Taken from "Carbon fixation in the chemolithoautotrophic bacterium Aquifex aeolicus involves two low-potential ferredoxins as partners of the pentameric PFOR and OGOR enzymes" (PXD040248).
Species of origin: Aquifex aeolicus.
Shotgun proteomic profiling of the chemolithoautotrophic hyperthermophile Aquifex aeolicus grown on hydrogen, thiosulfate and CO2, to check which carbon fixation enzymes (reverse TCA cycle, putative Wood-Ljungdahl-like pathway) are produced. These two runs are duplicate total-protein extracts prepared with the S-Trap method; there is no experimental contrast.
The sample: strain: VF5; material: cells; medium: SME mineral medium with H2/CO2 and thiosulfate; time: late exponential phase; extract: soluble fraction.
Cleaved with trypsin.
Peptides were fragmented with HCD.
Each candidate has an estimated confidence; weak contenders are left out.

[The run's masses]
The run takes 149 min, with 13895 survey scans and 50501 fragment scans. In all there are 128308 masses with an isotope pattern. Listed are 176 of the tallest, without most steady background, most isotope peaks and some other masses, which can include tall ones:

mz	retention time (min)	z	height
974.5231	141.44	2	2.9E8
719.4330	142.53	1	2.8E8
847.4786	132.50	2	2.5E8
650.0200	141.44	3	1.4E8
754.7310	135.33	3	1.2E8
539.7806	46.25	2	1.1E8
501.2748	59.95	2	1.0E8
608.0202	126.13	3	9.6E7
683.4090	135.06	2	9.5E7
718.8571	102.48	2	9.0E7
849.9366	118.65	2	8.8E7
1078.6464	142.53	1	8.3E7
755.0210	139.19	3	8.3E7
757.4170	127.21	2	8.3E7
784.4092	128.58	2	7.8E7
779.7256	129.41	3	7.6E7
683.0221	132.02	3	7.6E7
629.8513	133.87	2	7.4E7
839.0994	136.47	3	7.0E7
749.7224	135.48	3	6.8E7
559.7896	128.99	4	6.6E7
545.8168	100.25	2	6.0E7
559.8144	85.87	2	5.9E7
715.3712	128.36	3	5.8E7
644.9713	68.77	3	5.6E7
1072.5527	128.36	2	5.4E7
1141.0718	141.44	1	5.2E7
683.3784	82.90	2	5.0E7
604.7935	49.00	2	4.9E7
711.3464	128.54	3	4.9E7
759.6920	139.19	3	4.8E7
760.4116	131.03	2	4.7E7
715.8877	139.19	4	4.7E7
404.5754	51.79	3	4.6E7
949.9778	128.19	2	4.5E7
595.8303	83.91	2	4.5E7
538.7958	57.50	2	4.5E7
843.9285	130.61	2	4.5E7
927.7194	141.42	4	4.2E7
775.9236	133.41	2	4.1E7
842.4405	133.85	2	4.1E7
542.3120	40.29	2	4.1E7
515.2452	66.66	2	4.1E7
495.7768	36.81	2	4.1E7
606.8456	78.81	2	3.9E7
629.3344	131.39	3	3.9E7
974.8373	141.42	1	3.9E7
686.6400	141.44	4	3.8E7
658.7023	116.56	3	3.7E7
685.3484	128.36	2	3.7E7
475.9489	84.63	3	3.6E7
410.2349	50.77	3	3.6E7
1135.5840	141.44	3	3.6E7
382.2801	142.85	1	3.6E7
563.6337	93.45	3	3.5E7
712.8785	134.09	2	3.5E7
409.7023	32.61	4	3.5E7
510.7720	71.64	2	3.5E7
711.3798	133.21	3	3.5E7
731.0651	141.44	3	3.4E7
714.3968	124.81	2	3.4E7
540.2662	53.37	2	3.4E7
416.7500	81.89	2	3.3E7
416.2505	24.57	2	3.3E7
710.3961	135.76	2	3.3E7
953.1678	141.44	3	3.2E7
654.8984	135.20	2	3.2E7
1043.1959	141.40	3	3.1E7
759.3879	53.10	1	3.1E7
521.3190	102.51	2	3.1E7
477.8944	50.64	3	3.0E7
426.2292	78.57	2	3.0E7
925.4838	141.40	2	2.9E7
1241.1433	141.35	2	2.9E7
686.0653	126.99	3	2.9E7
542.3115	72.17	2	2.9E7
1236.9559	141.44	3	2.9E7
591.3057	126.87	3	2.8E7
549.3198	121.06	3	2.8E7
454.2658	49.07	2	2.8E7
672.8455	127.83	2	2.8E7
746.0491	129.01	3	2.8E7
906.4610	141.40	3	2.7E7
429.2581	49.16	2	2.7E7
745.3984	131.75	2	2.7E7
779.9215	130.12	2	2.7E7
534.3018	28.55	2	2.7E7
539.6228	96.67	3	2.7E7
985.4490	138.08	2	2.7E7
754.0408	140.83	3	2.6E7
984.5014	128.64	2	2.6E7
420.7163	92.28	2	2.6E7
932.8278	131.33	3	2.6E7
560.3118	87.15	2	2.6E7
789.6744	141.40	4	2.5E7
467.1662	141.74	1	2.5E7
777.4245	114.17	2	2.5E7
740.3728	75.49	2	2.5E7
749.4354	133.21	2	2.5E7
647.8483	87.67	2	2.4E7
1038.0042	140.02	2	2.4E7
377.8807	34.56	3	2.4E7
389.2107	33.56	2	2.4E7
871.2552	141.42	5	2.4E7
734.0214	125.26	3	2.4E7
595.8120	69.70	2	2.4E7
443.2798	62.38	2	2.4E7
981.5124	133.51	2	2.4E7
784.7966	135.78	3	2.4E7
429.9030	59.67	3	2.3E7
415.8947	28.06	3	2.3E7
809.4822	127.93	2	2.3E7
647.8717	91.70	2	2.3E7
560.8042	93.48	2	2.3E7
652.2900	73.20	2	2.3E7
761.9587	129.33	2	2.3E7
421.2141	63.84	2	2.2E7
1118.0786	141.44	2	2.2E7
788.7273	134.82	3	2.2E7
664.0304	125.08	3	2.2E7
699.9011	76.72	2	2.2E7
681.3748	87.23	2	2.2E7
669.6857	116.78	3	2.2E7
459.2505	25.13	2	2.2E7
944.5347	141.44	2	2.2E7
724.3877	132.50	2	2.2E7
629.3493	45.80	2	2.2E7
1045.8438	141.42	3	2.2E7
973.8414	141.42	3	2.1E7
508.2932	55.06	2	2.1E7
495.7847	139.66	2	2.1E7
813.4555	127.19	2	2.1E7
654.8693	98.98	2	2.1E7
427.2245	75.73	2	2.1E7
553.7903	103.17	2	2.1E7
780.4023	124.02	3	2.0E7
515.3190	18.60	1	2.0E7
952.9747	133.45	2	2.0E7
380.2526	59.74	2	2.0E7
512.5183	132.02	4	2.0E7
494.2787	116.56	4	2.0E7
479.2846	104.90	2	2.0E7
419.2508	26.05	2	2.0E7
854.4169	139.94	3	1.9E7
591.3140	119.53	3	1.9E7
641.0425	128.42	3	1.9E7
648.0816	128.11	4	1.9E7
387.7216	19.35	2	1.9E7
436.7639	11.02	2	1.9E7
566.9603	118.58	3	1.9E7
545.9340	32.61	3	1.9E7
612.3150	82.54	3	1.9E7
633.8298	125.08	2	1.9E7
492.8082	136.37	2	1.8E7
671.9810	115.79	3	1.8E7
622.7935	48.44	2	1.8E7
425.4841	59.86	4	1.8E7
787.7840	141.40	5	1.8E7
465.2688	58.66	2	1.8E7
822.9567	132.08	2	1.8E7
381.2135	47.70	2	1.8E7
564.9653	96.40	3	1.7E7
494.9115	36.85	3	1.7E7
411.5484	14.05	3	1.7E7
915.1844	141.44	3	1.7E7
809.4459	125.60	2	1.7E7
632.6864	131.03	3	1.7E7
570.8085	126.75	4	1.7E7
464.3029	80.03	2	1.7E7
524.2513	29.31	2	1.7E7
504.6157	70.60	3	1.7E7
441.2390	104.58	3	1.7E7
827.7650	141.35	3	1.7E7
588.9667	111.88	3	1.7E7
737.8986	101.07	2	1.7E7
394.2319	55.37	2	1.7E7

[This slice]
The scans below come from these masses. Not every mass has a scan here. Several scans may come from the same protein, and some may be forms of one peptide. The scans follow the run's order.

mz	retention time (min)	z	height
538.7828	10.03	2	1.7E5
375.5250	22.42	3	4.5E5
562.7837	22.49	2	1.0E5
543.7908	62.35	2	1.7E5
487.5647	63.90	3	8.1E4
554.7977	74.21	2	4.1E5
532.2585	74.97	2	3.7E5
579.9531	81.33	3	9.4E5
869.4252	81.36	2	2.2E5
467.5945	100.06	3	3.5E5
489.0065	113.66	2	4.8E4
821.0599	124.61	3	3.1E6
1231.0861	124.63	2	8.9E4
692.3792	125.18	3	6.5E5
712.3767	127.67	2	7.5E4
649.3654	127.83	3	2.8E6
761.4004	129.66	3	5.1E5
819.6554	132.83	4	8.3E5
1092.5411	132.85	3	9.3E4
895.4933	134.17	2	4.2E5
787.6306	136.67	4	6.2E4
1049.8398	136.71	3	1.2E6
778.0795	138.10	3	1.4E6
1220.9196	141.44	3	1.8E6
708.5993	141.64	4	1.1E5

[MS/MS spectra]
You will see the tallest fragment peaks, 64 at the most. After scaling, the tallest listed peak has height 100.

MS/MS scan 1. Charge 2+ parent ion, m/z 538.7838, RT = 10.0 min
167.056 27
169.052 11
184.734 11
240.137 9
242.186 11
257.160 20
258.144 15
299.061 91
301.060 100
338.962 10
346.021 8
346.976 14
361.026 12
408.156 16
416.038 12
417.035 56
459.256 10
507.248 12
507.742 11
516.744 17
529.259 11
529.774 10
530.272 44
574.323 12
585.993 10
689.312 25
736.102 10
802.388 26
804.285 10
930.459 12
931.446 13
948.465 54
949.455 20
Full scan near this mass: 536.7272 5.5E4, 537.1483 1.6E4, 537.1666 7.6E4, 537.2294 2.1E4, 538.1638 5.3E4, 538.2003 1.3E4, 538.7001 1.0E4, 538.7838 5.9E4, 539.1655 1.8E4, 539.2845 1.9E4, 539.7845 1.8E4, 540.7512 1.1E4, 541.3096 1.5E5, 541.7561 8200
ID: KGETSGELQK
Conf.: 0.90
Source protein: Histidine biosynthesis bifunctional protein HisIE (hisI, O67780)
Matched peaks: y5 at 574.323, y9 at 948.465, b7 at 689.312, b8 at 802.388, b9 at 930.459, y2-H2O at 257.160, y2-NH3 at 258.144, y9-NH3 at 931.446, p-H2O^2 at 529.774, p-NH3^2 at 530.272

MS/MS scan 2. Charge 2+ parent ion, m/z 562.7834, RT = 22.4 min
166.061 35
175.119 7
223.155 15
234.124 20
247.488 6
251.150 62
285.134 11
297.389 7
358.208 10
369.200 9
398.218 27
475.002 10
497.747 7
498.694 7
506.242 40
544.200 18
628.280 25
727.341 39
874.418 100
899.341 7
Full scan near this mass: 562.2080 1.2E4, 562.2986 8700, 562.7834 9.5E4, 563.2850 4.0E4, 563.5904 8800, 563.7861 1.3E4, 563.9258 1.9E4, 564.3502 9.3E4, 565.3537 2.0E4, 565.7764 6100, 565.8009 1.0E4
ID: IHFVGSDGHR
Conf.: 0.99
Source protein: Beta sliding clamp (dnaN, O67725)
Matched peaks: y1 at 175.119, y3 at 369.200, y6 at 628.280, y7 at 727.341, y8 at 874.418, y9^2 at 506.242, b2 at 251.150, b3 at 398.218, a2 at 223.155, int. HF at 285.134

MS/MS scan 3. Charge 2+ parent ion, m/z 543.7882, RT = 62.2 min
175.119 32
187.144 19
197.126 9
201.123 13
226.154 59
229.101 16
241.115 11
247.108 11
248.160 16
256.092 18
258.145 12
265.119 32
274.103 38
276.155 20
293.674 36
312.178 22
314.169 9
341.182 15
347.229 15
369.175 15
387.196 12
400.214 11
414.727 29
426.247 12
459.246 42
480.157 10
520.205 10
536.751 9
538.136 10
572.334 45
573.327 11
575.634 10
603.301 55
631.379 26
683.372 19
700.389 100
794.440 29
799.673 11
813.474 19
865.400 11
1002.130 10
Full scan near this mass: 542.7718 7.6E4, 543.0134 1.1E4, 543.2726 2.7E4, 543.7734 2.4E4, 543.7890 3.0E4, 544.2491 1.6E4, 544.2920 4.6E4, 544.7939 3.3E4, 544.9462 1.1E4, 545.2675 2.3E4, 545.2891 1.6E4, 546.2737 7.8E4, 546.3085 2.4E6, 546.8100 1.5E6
ID: GDTIQIFHR
Conf.: 0.99
Source protein: Uncharacterized HTH-type transcriptional regulator aq_603 (aq_603, O66861)
Matched peaks: y1 at 175.119, y2 at 312.178, y3 at 459.246, y4 at 572.334, y5 at 700.389, y6 at 813.474, b3 at 274.103, b3-H2O at 256.092, b4-H2O at 369.175

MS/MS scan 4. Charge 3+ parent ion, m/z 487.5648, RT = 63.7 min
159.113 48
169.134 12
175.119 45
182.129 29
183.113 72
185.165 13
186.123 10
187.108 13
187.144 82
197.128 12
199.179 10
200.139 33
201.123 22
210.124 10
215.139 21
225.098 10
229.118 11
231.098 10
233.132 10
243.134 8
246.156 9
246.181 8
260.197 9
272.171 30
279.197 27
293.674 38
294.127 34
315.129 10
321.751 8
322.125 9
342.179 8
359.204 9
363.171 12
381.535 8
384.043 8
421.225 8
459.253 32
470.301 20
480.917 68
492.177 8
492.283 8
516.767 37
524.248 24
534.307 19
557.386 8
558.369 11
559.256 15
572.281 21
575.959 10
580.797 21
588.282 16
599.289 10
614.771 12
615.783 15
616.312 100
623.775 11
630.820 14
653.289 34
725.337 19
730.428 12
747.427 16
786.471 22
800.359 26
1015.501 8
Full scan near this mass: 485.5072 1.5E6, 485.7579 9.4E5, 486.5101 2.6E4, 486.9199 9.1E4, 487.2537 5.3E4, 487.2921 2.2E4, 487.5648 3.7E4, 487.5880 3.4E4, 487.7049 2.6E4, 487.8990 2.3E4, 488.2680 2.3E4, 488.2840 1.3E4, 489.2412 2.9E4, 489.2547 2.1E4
ID: TLETGYAHYYSR
Conf.: 0.90
Source protein: Histidine biosynthesis bifunctional protein HisIE (hisI, O67780)
Matched peaks: y1 at 175.119, y4 at 588.282, y5 at 725.337, y5^2 at 363.171, y9^2 at 559.256, y10^2 at 623.775, b2 at 215.139, y10-H2O^2 at 614.771, b2-H2O at 197.128, a2 at 187.144

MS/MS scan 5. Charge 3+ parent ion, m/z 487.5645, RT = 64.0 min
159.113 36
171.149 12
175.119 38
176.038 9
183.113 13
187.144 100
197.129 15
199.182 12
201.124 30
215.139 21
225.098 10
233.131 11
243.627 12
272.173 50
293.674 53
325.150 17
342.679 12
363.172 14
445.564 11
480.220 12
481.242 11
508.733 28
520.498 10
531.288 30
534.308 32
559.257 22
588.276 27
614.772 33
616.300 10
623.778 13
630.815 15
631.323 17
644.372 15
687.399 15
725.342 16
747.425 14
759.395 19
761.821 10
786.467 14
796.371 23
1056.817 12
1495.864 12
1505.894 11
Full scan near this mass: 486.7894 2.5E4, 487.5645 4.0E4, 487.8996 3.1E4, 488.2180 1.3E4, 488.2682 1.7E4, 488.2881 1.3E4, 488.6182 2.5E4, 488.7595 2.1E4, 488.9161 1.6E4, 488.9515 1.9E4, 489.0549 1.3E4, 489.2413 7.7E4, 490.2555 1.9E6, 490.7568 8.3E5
The same precursor as scan 4 and at about the same time. The peaks in common include scan 4's b2, y1, y4, y5, y5^2, y9^2 and y10^2.
ID: TLETGYAHYYSR
Conf.: 0.99
Source protein: Histidine biosynthesis bifunctional protein HisIE (hisI, O67780)
Matched peaks: y1 at 175.119, y4 at 588.276, y5 at 725.342, y5^2 at 363.172, y6 at 796.371, y7^2 at 480.220, y8^2 at 508.733, y9^2 at 559.257, y10^2 at 623.778, b2 at 215.139, y10-H2O^2 at 614.772, b2-H2O at 197.129, a2 at 187.144

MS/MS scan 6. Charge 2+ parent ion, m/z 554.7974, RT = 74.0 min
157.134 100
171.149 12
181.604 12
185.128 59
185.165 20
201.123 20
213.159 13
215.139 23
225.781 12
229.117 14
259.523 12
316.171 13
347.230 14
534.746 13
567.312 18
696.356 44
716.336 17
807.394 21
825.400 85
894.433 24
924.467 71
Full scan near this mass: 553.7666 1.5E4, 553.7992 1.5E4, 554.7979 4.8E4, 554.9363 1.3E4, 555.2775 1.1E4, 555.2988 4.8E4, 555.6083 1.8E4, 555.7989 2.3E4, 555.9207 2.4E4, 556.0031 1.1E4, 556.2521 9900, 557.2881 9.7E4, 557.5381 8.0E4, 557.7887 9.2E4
ID: ALVEEGYSLK
Conf.: 0.99
Source protein: Uncharacterized HTH-type transcriptional regulator aq_603 (aq_603, O66861)
Matched peaks: y3 at 347.230, y5 at 567.312, y6 at 696.356, y7 at 825.400, y8 at 924.467, b2 at 185.128, y7-H2O at 807.394, a2 at 157.134, int. LV-CO at 185.165, int. SL at 201.123, int. LV at 213.159, int. VE at 229.117

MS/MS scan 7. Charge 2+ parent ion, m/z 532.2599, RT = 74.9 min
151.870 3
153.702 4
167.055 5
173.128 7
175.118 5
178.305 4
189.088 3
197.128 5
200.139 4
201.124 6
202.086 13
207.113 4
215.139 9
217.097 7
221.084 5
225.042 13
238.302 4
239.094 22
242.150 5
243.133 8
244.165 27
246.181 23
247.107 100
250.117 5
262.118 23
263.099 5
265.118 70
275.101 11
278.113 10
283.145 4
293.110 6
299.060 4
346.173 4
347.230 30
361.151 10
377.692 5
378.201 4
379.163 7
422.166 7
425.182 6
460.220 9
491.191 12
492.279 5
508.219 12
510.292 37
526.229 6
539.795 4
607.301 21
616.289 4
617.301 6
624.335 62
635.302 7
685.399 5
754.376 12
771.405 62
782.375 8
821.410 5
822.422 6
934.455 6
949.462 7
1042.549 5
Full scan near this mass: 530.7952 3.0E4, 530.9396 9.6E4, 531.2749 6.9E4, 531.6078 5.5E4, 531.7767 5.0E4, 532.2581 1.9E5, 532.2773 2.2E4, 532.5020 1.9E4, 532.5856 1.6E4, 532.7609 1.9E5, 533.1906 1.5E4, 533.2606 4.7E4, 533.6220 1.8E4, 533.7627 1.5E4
ID: EYFNYTVK
Conf.: 0.99
Source protein: Uncharacterized HTH-type transcriptional regulator aq_603 (aq_603, O66861)
Matched peaks: y2 at 246.181, y3 at 347.230, y4 at 510.292, y5 at 624.335, y6 at 771.405, y7 at 934.455, b2 at 293.110, y4-H2O at 492.279, y5-NH3 at 607.301, y6-NH3 at 754.376, y6-NH3^2 at 377.692, b2-H2O at 275.101, b3-H2O at 422.166, a2 at 265.118, int. TV-CO at 173.128, int. TV at 201.124, int. NY-CO at 250.117, int. FN at 262.118, int. NY at 278.113, int. NYT-H2O at 361.151, int. NYT at 379.163, int. YFN at 425.182, int. FNYT at 526.229

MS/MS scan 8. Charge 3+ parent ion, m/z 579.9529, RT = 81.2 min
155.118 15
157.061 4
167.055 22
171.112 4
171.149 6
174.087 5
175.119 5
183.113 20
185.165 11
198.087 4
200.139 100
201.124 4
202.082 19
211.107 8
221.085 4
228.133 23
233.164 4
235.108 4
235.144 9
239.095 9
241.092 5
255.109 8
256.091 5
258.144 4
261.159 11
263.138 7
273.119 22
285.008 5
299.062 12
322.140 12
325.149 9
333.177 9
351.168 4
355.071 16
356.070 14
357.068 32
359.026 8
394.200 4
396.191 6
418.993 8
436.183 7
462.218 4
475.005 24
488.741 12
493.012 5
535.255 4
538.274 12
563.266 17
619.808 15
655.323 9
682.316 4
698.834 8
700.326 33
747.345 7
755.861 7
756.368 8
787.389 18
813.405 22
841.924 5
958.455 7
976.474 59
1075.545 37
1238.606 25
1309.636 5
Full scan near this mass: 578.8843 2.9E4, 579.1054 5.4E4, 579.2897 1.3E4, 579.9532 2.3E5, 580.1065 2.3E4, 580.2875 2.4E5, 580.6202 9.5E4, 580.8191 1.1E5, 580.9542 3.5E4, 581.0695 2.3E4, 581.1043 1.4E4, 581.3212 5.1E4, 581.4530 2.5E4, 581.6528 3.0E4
ID: NLNSAYVYLHTEGEK
Conf.: 0.99
Source protein: Beta sliding clamp (dnaN, O67725)
Matched peaks: y3 at 333.177, y4 at 462.218, y5 at 563.266, y6 at 700.326, y7 at 813.405, y8 at 976.474, y8^2 at 488.741, y9 at 1075.545, y9^2 at 538.274, y10 at 1238.606, y10^2 at 619.808, y11 at 1309.636, y11^2 at 655.323, y12^2 at 698.834, y13^2 at 755.861, b2 at 228.133, y2-H2O at 258.144, y6-H2O at 682.316, y8-H2O at 958.455, y13-NH3^2 at 747.345, b2-NH3 at 211.107, b3-NH3 at 325.149, a2 at 200.139, int. NS-CO at 174.087, int. NS at 202.082, int. AY at 235.108, int. YV-CO at 235.144, int. NSA-H2O at 255.109, int. YV at 263.138, int. NSA at 273.119, int. SAY at 322.140, int. NSAY at 436.183, y13^2+i at 756.368

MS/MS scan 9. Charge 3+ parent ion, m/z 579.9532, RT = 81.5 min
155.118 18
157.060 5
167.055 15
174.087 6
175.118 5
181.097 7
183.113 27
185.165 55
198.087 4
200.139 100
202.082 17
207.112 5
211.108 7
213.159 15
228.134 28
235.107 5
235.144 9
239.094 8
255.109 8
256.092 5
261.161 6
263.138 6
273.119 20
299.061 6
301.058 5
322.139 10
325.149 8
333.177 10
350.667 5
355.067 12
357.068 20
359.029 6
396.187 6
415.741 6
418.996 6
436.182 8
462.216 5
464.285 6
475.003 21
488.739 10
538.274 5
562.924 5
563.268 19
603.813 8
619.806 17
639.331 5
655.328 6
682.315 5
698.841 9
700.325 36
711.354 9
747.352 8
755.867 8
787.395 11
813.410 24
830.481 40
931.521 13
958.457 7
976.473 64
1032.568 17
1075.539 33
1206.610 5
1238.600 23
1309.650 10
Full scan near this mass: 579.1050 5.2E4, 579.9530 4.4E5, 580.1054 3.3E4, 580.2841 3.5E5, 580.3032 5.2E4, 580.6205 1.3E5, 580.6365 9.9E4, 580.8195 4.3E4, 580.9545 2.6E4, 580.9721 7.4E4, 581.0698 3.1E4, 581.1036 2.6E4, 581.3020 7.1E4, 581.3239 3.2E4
The same precursor as scan 8 and at about the same time. Recurring here: that scan's y9, y9^2, y10, y10^2, y11, y11^2, y12^2 and y13^2.
ID: NLNSAYVYLHTEGEK
Conf.: 0.99
Source protein: Beta sliding clamp (dnaN, O67725)
Matched peaks: y3 at 333.177, y4 at 462.216, y5 at 563.268, y6 at 700.325, y6^2 at 350.667, y7 at 813.410, y8 at 976.473, y8^2 at 488.739, y9 at 1075.539, y9^2 at 538.274, y10 at 1238.600, y10^2 at 619.806, y11 at 1309.650, y11^2 at 655.328, y12^2 at 698.841, y13^2 at 755.867, b2 at 228.134, y6-H2O at 682.315, y8-H2O at 958.457, y13-NH3^2 at 747.352, b2-NH3 at 211.108, b3-NH3 at 325.149, a2 at 200.139, int. NS-CO at 174.087, int. NS at 202.082, int. AY-CO at 207.112, int. AY at 235.107, int. YV-CO at 235.144, int. NSA-H2O at 255.109, int. YV at 263.138, int. NSA at 273.119, int. SAY at 322.139, int. NSAY at 436.182

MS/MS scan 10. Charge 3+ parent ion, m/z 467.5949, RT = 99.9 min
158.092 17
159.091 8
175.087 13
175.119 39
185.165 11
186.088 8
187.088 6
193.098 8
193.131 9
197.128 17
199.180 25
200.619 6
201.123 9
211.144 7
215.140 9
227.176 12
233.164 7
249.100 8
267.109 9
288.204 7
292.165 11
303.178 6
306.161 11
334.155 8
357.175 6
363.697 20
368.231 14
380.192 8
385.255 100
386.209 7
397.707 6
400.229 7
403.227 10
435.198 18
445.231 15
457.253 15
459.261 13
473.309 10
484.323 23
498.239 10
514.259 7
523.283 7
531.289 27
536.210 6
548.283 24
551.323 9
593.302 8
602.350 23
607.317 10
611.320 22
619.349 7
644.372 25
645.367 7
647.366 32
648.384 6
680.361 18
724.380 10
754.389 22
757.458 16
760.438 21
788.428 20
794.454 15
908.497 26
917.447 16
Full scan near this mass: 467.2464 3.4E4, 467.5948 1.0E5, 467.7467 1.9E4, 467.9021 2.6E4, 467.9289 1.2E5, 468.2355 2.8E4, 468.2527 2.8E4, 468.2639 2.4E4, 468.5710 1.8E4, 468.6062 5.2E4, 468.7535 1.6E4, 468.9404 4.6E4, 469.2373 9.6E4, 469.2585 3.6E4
ID: LLEHNFYVPLR
Conf.: 0.99
Source protein: Uncharacterized HTH-type transcriptional regulator aq_603 (aq_603, O66861)
Matched peaks: y1 at 175.119, y2 at 288.204, y3 at 385.255, y3^2 at 193.131, y4 at 484.323, y6 at 794.454, y7 at 908.497, y8^2 at 523.283, b2 at 227.176, b5 at 607.317, b6 at 754.389, b7 at 917.447, y1-NH3 at 158.092, y3-NH3 at 368.231, b9-H2O^2 at 548.283, a2 at 199.180, int. LEH at 380.192

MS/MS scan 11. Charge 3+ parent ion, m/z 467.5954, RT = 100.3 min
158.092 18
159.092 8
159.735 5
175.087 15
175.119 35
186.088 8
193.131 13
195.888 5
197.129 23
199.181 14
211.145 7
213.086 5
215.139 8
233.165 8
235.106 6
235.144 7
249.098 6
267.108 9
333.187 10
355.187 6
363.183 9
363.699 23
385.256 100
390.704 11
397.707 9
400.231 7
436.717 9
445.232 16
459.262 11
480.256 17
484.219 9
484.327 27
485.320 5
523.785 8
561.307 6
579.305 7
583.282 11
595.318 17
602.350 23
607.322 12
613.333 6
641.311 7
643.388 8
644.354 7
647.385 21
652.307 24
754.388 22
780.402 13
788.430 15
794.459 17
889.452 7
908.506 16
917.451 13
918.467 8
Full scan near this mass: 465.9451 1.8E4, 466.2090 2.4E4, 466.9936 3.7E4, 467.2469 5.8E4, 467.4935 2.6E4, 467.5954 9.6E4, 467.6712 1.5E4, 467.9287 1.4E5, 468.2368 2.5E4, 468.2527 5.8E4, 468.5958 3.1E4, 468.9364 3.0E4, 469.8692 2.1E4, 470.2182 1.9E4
Same precursor as scan 10 and at about the same time. Shared peaks include scan 10's b6, b7, y1, y3, y3^2, y4, y6 and y7.
ID: LLEHNFYVPLR
Conf.: 0.99
Source protein: Uncharacterized HTH-type transcriptional regulator aq_603 (aq_603, O66861)
Matched peaks: y1 at 175.119, y3 at 385.256, y3^2 at 193.131, y4 at 484.327, y5 at 647.385, y6 at 794.459, y7 at 908.506, y10^2 at 644.354, b5 at 607.322, b6 at 754.388, b7 at 917.451, y1-NH3 at 158.092, a2 at 199.181, a7 at 889.452, int. VP at 197.129, int. PL at 211.145, int. EH-H2O at 249.098, int. EH at 267.108

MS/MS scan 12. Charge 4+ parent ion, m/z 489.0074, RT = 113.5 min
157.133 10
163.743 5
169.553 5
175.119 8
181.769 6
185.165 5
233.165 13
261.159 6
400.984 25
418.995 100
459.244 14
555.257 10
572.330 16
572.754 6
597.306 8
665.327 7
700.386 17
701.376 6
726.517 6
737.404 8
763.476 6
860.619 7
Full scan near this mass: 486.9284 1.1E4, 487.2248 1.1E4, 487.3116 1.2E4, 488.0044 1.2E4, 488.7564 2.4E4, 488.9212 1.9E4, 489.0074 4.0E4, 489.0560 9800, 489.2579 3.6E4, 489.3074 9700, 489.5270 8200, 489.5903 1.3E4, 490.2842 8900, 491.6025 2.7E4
ID: FLGSFGEKGDTIQIFHR isolated at M+1
Conf.: 0.90
Source protein: Uncharacterized HTH-type transcriptional regulator aq_603 (aq_603, O66861)
Matched peaks: y1 at 175.119, y3 at 459.244, y4 at 572.330, y5 at 700.386, b2 at 261.159, a2 at 233.165

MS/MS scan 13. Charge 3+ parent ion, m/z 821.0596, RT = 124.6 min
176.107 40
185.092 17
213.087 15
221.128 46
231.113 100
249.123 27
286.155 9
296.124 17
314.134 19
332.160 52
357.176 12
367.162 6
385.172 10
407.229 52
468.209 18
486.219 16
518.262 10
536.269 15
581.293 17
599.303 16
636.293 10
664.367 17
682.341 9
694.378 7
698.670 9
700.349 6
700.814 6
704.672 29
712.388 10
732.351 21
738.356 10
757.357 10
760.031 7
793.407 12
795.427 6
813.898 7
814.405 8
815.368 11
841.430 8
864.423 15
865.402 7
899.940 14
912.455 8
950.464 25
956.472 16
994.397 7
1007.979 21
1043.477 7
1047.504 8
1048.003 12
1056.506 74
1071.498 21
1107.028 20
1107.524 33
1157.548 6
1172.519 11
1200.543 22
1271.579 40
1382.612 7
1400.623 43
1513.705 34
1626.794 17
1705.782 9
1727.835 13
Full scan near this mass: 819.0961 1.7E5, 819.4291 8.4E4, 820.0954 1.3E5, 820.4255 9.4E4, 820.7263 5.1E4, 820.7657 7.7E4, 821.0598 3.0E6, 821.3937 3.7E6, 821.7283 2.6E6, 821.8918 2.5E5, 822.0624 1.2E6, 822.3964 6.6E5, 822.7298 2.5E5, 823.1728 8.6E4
ID: FTTPDTATLLEAEDYEKEPYK
Conf.: 0.99
Source protein: Beta sliding clamp (dnaN, O67725)
Matched peaks: y3 at 407.229, y4 at 536.269, y5 at 664.367, y6 at 793.407, y7 at 956.472, y8 at 1071.498, y9 at 1200.543, y10 at 1271.579, y10^2 at 636.293, y11 at 1400.623, y11^2 at 700.814, y12 at 1513.705, y12^2 at 757.357, y13 at 1626.794, y13^2 at 813.898, y14 at 1727.835, y14^2 at 864.423, y15^2 at 899.940, y16^2 at 950.464, y17^2 at 1007.979, y18^2 at 1056.506, y18^3 at 704.672, y19^2 at 1107.028, y19^3 at 738.356, y20^2 at 1157.548, b2 at 249.123, y4-H2O at 518.262, y11-H2O at 1382.612, y18-H2O^2 at 1047.504, b2-H2O at 231.113, b3-H2O at 332.160, a2 at 221.128, int. PD-CO at 185.092, int. PD at 213.087, int. TPD-H2O at 296.124, int. TPD at 314.134, int. PDTA at 385.172, int. PDTAT at 486.219, y13^2+i at 814.405, y18-H2O^2+i at 1048.003, y19^2+i at 1107.524
Likely also present: INEIEEVFYENSR, 2+, precursor 821.39. Ions: b3 at 357.176, b5 at 599.303, y6 at 815.368, y8 at 1043.477, y9 at 1172.519

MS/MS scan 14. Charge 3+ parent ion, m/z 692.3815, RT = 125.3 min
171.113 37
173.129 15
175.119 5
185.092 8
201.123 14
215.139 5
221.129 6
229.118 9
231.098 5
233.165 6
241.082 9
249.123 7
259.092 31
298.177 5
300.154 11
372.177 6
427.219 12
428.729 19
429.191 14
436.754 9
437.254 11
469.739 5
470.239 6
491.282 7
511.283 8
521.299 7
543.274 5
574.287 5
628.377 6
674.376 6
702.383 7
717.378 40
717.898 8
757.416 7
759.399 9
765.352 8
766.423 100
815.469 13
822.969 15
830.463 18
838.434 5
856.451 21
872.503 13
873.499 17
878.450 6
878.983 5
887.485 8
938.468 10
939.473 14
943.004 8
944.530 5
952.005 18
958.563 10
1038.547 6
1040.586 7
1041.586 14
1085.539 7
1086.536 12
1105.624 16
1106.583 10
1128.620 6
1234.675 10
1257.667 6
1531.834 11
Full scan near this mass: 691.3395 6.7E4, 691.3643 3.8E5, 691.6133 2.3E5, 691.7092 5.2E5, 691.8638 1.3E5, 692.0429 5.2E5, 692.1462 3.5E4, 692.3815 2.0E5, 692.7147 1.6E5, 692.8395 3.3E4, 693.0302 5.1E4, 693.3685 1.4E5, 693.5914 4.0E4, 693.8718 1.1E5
ID: AVEEIPSLEFKLPESGTVK isolated at M+2
Conf.: 0.90
Source protein: Uncharacterized HTH-type transcriptional regulator aq_603 (aq_603, O66861)
Matched peaks: y5 at 491.282, y7 at 717.378, y8 at 830.463, y9 at 958.563, y10 at 1105.624, y11 at 1234.675, y12^2 at 674.376, y13^2 at 717.898, y14 at 1531.834, y14^2 at 766.423, y15^2 at 822.969, y16^2 at 887.485, y17^2 at 952.005, b2 at 171.113, b3 at 300.154, b4 at 429.191, y14-H2O^2 at 757.416, y16-NH3^2 at 878.983, y17-H2O^2 at 943.004, int. SL-CO at 173.129, int. PS at 185.092, int. SL at 201.123, int. VE at 229.118, int. EE-CO at 231.098, int. EE-H2O at 241.082, int. EE at 259.092, int. IPS at 298.177, int. EEI at 372.177, int. EIPS at 427.219, int. PSLEF at 574.287, int. PSLEFK at 702.383

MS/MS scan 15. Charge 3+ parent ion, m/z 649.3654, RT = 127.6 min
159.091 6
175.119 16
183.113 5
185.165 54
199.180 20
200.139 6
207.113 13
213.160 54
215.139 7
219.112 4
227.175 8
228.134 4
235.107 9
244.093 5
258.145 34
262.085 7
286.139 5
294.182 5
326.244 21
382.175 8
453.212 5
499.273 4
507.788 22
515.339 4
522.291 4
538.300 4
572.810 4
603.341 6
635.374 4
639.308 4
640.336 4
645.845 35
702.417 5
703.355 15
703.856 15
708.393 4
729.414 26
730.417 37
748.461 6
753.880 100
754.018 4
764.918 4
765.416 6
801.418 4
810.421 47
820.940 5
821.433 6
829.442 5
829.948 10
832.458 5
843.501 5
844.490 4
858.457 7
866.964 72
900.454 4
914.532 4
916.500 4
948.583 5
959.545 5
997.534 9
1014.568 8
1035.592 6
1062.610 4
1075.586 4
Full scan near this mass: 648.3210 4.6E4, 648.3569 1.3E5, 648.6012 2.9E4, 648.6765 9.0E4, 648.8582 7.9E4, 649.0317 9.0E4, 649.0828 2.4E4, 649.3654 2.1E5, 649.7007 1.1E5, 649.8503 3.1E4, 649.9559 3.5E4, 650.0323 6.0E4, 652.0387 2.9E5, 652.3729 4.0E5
ID: LVLITDFEPSSVEAIRR isolated at M+1
Conf.: 0.99
Source protein: Uncharacterized HTH-type transcriptional regulator aq_603 (aq_603, O66861)
Matched peaks: y1 at 175.119, y4 at 515.339, y9 at 1014.568, y9^2 at 507.788, y11^2 at 645.845, y12^2 at 703.355, y13^2 at 753.880, y14^2 at 810.421, y15^2 at 866.964, y16^2 at 916.500, b2 at 213.160, b3 at 326.244, y9-NH3 at 997.534, y9-NH3^2 at 499.273, y14-H2O^2 at 801.418, y15-NH3^2 at 858.457, a2 at 185.165, int. LI-CO at 199.180, int. IT at 215.139, int. LI at 227.175, y12^2+i at 703.856

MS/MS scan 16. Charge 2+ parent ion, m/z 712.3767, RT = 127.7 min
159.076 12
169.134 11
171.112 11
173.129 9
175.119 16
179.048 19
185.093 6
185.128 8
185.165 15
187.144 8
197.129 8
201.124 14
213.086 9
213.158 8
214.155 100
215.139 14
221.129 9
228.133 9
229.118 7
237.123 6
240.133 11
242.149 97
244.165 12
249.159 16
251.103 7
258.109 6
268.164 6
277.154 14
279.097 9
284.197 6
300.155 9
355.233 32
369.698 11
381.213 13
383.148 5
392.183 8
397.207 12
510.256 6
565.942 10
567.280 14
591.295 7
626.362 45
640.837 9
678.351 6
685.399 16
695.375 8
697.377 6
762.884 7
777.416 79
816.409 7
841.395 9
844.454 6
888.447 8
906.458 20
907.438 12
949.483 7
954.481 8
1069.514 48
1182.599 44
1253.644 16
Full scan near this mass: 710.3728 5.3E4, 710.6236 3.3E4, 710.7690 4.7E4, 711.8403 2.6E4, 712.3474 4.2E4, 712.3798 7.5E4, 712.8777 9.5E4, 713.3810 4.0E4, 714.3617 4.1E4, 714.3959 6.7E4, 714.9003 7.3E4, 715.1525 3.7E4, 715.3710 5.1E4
ID: [+57.0215]-LALYEPLGEFSK
Conf.: 0.85
Source protein: Beta sliding clamp (dnaN, O67725)
Matched peaks: y3 at 381.213, y4 at 510.256, y5 at 567.280, y7 at 777.416, y8 at 906.458, y9 at 1069.514, y10 at 1182.599, y11 at 1253.644, b1 at 171.112, b2 at 242.149, b3 at 355.233, y8-H2O at 888.447, a2 at 214.155, int. AL at 185.128, int. LY-CO at 249.159, int. PLG at 268.164, int. LY at 277.154, int. LGE at 300.155, int. EPLG at 397.207

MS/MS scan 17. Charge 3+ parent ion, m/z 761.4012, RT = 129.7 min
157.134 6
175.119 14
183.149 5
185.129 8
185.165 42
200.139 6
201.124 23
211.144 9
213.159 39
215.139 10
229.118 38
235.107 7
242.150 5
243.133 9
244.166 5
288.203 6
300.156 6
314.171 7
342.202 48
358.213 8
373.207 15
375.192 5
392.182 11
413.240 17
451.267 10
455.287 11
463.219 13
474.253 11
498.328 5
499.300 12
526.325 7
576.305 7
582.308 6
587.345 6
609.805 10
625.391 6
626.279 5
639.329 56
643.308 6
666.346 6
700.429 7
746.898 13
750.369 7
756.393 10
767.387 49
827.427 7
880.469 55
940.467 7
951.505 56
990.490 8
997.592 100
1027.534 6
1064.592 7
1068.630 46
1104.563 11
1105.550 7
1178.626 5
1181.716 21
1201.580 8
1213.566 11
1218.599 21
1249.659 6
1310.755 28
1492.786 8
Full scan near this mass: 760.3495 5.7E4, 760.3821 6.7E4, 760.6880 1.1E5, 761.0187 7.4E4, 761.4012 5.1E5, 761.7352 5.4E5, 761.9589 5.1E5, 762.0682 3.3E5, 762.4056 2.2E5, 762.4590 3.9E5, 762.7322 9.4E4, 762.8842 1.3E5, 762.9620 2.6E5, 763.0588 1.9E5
ID: VEYAIAKEEANIALQGMYLR
Conf.: 0.99
Source protein: Beta sliding clamp (dnaN, O67725)
Matched peaks: y1 at 175.119, y2 at 288.203, y3 at 451.267, y4 at 582.308, y5 at 639.329, y6 at 767.387, y7 at 880.469, y8 at 951.505, y9 at 1064.592, y10 at 1178.626, y11 at 1249.659, y18^2 at 1027.534, b2 at 229.118, b3 at 392.182, b4 at 463.219, b5 at 576.305, b10 at 1104.563, b11 at 1218.599, b11^2 at 609.805, b12^2 at 666.346, y6-NH3 at 750.369, b11-NH3 at 1201.580, a2 at 201.124, int. AI-CO at 157.134, int. AI at 185.129, int. AK at 200.139, int. YA at 235.107, int. LQ at 242.150
Likely also present: LVEIAPSLILTPEK, 2+, precursor 761.96. Ions: b2 at 213.159, b3 at 342.202, y3 at 373.207, b4 at 455.287, y4 at 474.253, b5 at 526.325, y6 at 700.429, y9 at 997.592, y10 at 1068.630, y11 at 1181.716, y12 at 1310.755

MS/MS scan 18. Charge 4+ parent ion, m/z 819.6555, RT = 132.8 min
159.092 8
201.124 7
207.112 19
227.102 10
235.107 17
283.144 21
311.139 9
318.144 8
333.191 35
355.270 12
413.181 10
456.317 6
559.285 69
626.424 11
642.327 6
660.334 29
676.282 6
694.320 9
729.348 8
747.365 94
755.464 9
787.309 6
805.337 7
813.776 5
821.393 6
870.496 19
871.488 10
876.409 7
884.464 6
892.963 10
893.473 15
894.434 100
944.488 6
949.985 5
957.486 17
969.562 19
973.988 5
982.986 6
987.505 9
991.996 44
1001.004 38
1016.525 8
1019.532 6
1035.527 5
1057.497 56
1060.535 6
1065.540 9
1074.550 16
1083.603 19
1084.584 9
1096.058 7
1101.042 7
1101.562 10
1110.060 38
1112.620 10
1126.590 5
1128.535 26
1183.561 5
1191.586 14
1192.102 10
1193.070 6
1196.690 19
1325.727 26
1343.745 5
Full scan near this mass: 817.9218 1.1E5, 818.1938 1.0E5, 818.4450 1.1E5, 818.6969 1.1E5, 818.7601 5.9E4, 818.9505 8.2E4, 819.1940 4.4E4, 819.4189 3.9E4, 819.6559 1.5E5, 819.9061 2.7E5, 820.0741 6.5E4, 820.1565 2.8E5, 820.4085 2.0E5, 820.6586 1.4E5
ID: KLITGIEDVNIEKSEDESFAYFSTPEWK
Conf.: 0.99
Source protein: Beta sliding clamp (dnaN, O67725)
Matched peaks: y2 at 333.191, y4 at 559.285, y5 at 660.334, y6 at 747.365, y7 at 894.434, y8 at 1057.497, y9 at 1128.535, b3 at 355.270, b4 at 456.317, b6 at 626.424, b7 at 755.464, b8 at 870.496, b9 at 969.562, b10 at 1083.603, b11 at 1196.690, b12 at 1325.727, b16^2 at 892.963, b17^2 at 957.486, b18^2 at 1001.004, b20^2 at 1110.060, b21^2 at 1191.586, y5-H2O at 642.327, b18-H2O^2 at 991.996, b19-H2O^2 at 1065.540, b20-H2O^2 at 1101.042, int. SF-CO at 207.112, int. PE at 227.102, int. SF at 235.107, int. YF-CO at 283.144, int. YF at 311.139, int. PEW at 413.181, imm. W at 159.092

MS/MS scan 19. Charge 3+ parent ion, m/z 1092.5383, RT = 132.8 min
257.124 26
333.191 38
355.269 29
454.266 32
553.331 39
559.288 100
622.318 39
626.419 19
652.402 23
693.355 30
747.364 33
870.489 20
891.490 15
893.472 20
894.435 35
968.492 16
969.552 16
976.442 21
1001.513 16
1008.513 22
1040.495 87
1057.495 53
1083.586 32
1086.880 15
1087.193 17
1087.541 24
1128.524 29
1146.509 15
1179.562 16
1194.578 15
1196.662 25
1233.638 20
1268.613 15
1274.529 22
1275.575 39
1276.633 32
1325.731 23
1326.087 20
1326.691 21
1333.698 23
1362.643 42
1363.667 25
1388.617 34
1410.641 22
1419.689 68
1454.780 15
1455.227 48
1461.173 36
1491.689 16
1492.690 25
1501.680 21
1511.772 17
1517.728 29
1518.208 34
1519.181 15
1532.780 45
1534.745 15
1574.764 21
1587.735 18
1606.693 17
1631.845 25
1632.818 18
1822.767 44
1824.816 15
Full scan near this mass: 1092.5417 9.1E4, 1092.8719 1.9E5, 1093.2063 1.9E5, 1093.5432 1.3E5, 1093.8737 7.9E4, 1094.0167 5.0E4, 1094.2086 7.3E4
The same neutral mass as scan 18, in a different charge state and at about the same time. Recurring here: scan 18's b10, b12, y2, y4, y6, y7, y8 and y9.
ID: KLITGIEDVNIEKSEDESFAYFSTPEWK
Conf.: 0.99
Source protein: Beta sliding clamp (dnaN, O67725)
Matched peaks: y2 at 333.191, y4 at 559.288, y6 at 747.364, y7 at 894.435, y8 at 1057.495, y9 at 1128.524, y11 at 1362.643, y12 at 1491.689, y13 at 1606.693, y15 at 1822.767, y24^2 at 1410.641, y25^2 at 1461.173, y26^2 at 1517.728, b3 at 355.269, b6 at 626.419, b8 at 870.489, b9 at 969.552, b10 at 1083.586, b12 at 1325.731, y20-H2O^2 at 1194.578, p-NH3^3 at 1086.880, y12+i at 1492.690

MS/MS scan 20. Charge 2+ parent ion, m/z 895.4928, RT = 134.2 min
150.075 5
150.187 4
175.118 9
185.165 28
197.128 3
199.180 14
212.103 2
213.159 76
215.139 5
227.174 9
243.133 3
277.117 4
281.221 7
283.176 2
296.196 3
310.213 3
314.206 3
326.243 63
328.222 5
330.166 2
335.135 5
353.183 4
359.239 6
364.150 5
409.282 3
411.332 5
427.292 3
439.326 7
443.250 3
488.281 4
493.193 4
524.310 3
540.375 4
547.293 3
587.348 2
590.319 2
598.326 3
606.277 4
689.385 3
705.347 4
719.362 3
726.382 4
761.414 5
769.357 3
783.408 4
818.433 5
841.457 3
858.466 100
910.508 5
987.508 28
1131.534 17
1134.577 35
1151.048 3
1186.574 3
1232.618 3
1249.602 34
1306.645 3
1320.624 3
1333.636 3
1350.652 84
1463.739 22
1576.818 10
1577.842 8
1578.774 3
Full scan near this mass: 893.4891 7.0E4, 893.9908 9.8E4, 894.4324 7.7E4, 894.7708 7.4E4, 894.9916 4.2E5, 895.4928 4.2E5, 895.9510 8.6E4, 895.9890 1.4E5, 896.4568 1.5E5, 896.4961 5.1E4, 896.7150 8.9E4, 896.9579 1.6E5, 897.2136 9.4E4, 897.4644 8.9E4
ID: LVLITDFEPSSVEAIR isolated at M+1
Conf.: 0.99
Source protein: Uncharacterized HTH-type transcriptional regulator aq_603 (aq_603, O66861)
Matched peaks: y1 at 175.118, y3 at 359.239, y4 at 488.281, y5 at 587.348, y7 at 761.414, y8 at 858.466, y9 at 987.508, y10 at 1134.577, y11 at 1249.602, y12 at 1350.652, y13 at 1463.739, y14 at 1576.818, b2 at 213.159, b3 at 326.243, b4 at 439.326, b5 at 540.375, y12-NH3 at 1333.636, a2 at 185.165, a4 at 411.332, int. IT-H2O at 197.128, int. LI-CO at 199.180, int. IT at 215.139, int. LI at 227.174, int. FE at 277.117, int. LIT-H2O at 310.213, int. LIT at 328.222, int. ITD at 330.166, int. TDF at 364.150, int. VLIT at 427.292, int. LITD at 443.250, int. TDFE at 493.193

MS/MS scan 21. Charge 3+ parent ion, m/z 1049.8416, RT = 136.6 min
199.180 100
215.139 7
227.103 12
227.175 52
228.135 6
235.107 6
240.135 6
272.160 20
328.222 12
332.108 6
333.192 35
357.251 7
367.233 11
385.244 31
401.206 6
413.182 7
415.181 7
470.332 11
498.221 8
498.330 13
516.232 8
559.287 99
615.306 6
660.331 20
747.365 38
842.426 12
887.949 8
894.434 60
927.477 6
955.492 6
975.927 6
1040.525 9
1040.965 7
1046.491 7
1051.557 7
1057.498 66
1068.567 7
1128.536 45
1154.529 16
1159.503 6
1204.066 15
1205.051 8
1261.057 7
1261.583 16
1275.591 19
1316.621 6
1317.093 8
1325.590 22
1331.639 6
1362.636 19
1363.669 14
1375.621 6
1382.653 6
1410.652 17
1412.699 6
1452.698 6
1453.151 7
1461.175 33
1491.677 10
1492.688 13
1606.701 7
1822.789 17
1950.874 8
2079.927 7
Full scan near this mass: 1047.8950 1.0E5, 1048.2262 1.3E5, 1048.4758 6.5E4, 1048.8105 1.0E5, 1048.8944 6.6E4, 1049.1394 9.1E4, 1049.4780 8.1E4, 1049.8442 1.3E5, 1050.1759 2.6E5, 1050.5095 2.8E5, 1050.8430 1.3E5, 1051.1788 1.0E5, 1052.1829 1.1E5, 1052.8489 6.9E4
Compared with scan 18, this peptide measures about 128.09 Da lighter. Shared peaks include that scan's y2, y4, y5, y6, y7, y8 and y9. Shifted by that mass: that scan's b3 to 227.175 (b2 here), b4 to 328.222 (b3 here), b6 to 498.330 (b5 here).
ID: LITGIEDVNIEKSEDESFAYFSTPEWK
Conf.: 0.99
Source protein: Beta sliding clamp (dnaN, O67725)
Matched peaks: y2 at 333.192, y4 at 559.287, y5 at 660.331, y6 at 747.365, y7 at 894.434, y8 at 1057.498, y9 at 1128.536, y10 at 1275.591, y11 at 1362.636, y12 at 1491.677, y13 at 1606.701, y15 at 1822.789, y16 at 1950.874, y16^2 at 975.927, y17 at 2079.927, y21^2 at 1261.057, y22^2 at 1325.590, y24^2 at 1410.652, y25^2 at 1461.175, b2 at 227.175, b3 at 328.222, b4 at 385.244, b5 at 498.330, y22-NH3^2 at 1317.093, b4-H2O at 367.233, b10-NH3 at 1051.557, b26-NH3^2 at 1492.688, a2 at 199.180, a4 at 357.251, a5 at 470.332, int. IT at 215.139, int. PE at 227.103, int. NI at 228.135, int. SF at 235.107, int. ITG at 272.160, int. SED at 332.108, int. TGIE at 401.206, int. PEW at 413.182, int. GIED at 415.181

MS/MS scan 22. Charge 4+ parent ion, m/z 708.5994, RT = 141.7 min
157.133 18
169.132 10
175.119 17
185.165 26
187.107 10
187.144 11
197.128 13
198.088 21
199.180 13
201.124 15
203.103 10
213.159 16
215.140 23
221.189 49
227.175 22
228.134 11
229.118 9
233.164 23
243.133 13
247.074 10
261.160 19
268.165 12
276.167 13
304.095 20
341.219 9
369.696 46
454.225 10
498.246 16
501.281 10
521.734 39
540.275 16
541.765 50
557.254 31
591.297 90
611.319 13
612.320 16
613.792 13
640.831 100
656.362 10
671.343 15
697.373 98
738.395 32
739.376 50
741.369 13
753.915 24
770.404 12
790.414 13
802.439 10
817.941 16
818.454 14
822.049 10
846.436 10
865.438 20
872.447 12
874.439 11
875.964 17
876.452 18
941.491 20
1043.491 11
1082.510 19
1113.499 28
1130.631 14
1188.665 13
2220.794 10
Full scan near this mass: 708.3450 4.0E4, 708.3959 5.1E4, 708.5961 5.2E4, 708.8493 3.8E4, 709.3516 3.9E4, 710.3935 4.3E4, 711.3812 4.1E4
ID: unassigned

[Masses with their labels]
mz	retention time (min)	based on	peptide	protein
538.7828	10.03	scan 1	KGETSGELQK	hisI
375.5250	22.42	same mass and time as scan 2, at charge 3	IHFVGSDGHR	dnaN
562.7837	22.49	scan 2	IHFVGSDGHR	dnaN
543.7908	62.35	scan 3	GDTIQIFHR	aq_603
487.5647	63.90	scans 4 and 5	TLETGYAHYYSR	hisI
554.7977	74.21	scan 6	ALVEEGYSLK	aq_603
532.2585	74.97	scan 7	EYFNYTVK	aq_603
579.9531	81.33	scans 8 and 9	NLNSAYVYLHTEGEK	dnaN
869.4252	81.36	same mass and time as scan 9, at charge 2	NLNSAYVYLHTEGEK	dnaN
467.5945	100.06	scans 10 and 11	LLEHNFYVPLR	aq_603
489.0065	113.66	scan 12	FLGSFGEKGDTIQIFHR isolated at M+1	aq_603
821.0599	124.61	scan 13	FTTPDTATLLEAEDYEKEPYK	dnaN
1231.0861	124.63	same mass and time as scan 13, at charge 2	FTTPDTATLLEAEDYEKEPYK	dnaN
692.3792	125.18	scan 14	AVEEIPSLEFKLPESGTVK isolated at M+2	aq_603
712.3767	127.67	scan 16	[+57.0215]-LALYEPLGEFSK	dnaN
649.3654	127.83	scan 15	LVLITDFEPSSVEAIRR isolated at M+1	aq_603
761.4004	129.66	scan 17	VEYAIAKEEANIALQGMYLR	dnaN
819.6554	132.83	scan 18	KLITGIEDVNIEKSEDESFAYFSTPEWK	dnaN
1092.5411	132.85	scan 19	KLITGIEDVNIEKSEDESFAYFSTPEWK	dnaN
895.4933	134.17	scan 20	LVLITDFEPSSVEAIR isolated at M+1	aq_603
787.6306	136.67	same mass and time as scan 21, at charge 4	LITGIEDVNIEKSEDESFAYFSTPEWK	dnaN
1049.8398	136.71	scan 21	LITGIEDVNIEKSEDESFAYFSTPEWK	dnaN
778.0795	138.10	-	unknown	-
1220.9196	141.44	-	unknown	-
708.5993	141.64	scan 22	unknown	-

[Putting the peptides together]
- Scans 1, 4 and 5: 2 peptides of Histidine biosynthesis bifunctional protein HisIE (hisI, O67780). These scans cover residues 38-49 and 57-66 of its 205 residues.
- Scans 2, 8, 9, 13, 16, 17, 18, 19 and 21: 7 peptides of Beta sliding clamp (dnaN, O67725). These scans cover residues 80-94, 139-158, 164-185, 199-226 and 335-355 of its 363 residues.
- Scans 3, 6, 7, 10, 11, 12, 14, 15 and 20: 8 peptides of Uncharacterized HTH-type transcriptional regulator aq_603 (aq_603, O66861). These scans cover residues 10-19, 23-39, 71-89, 117-133, 175-182 and 260-270 of its 272 residues.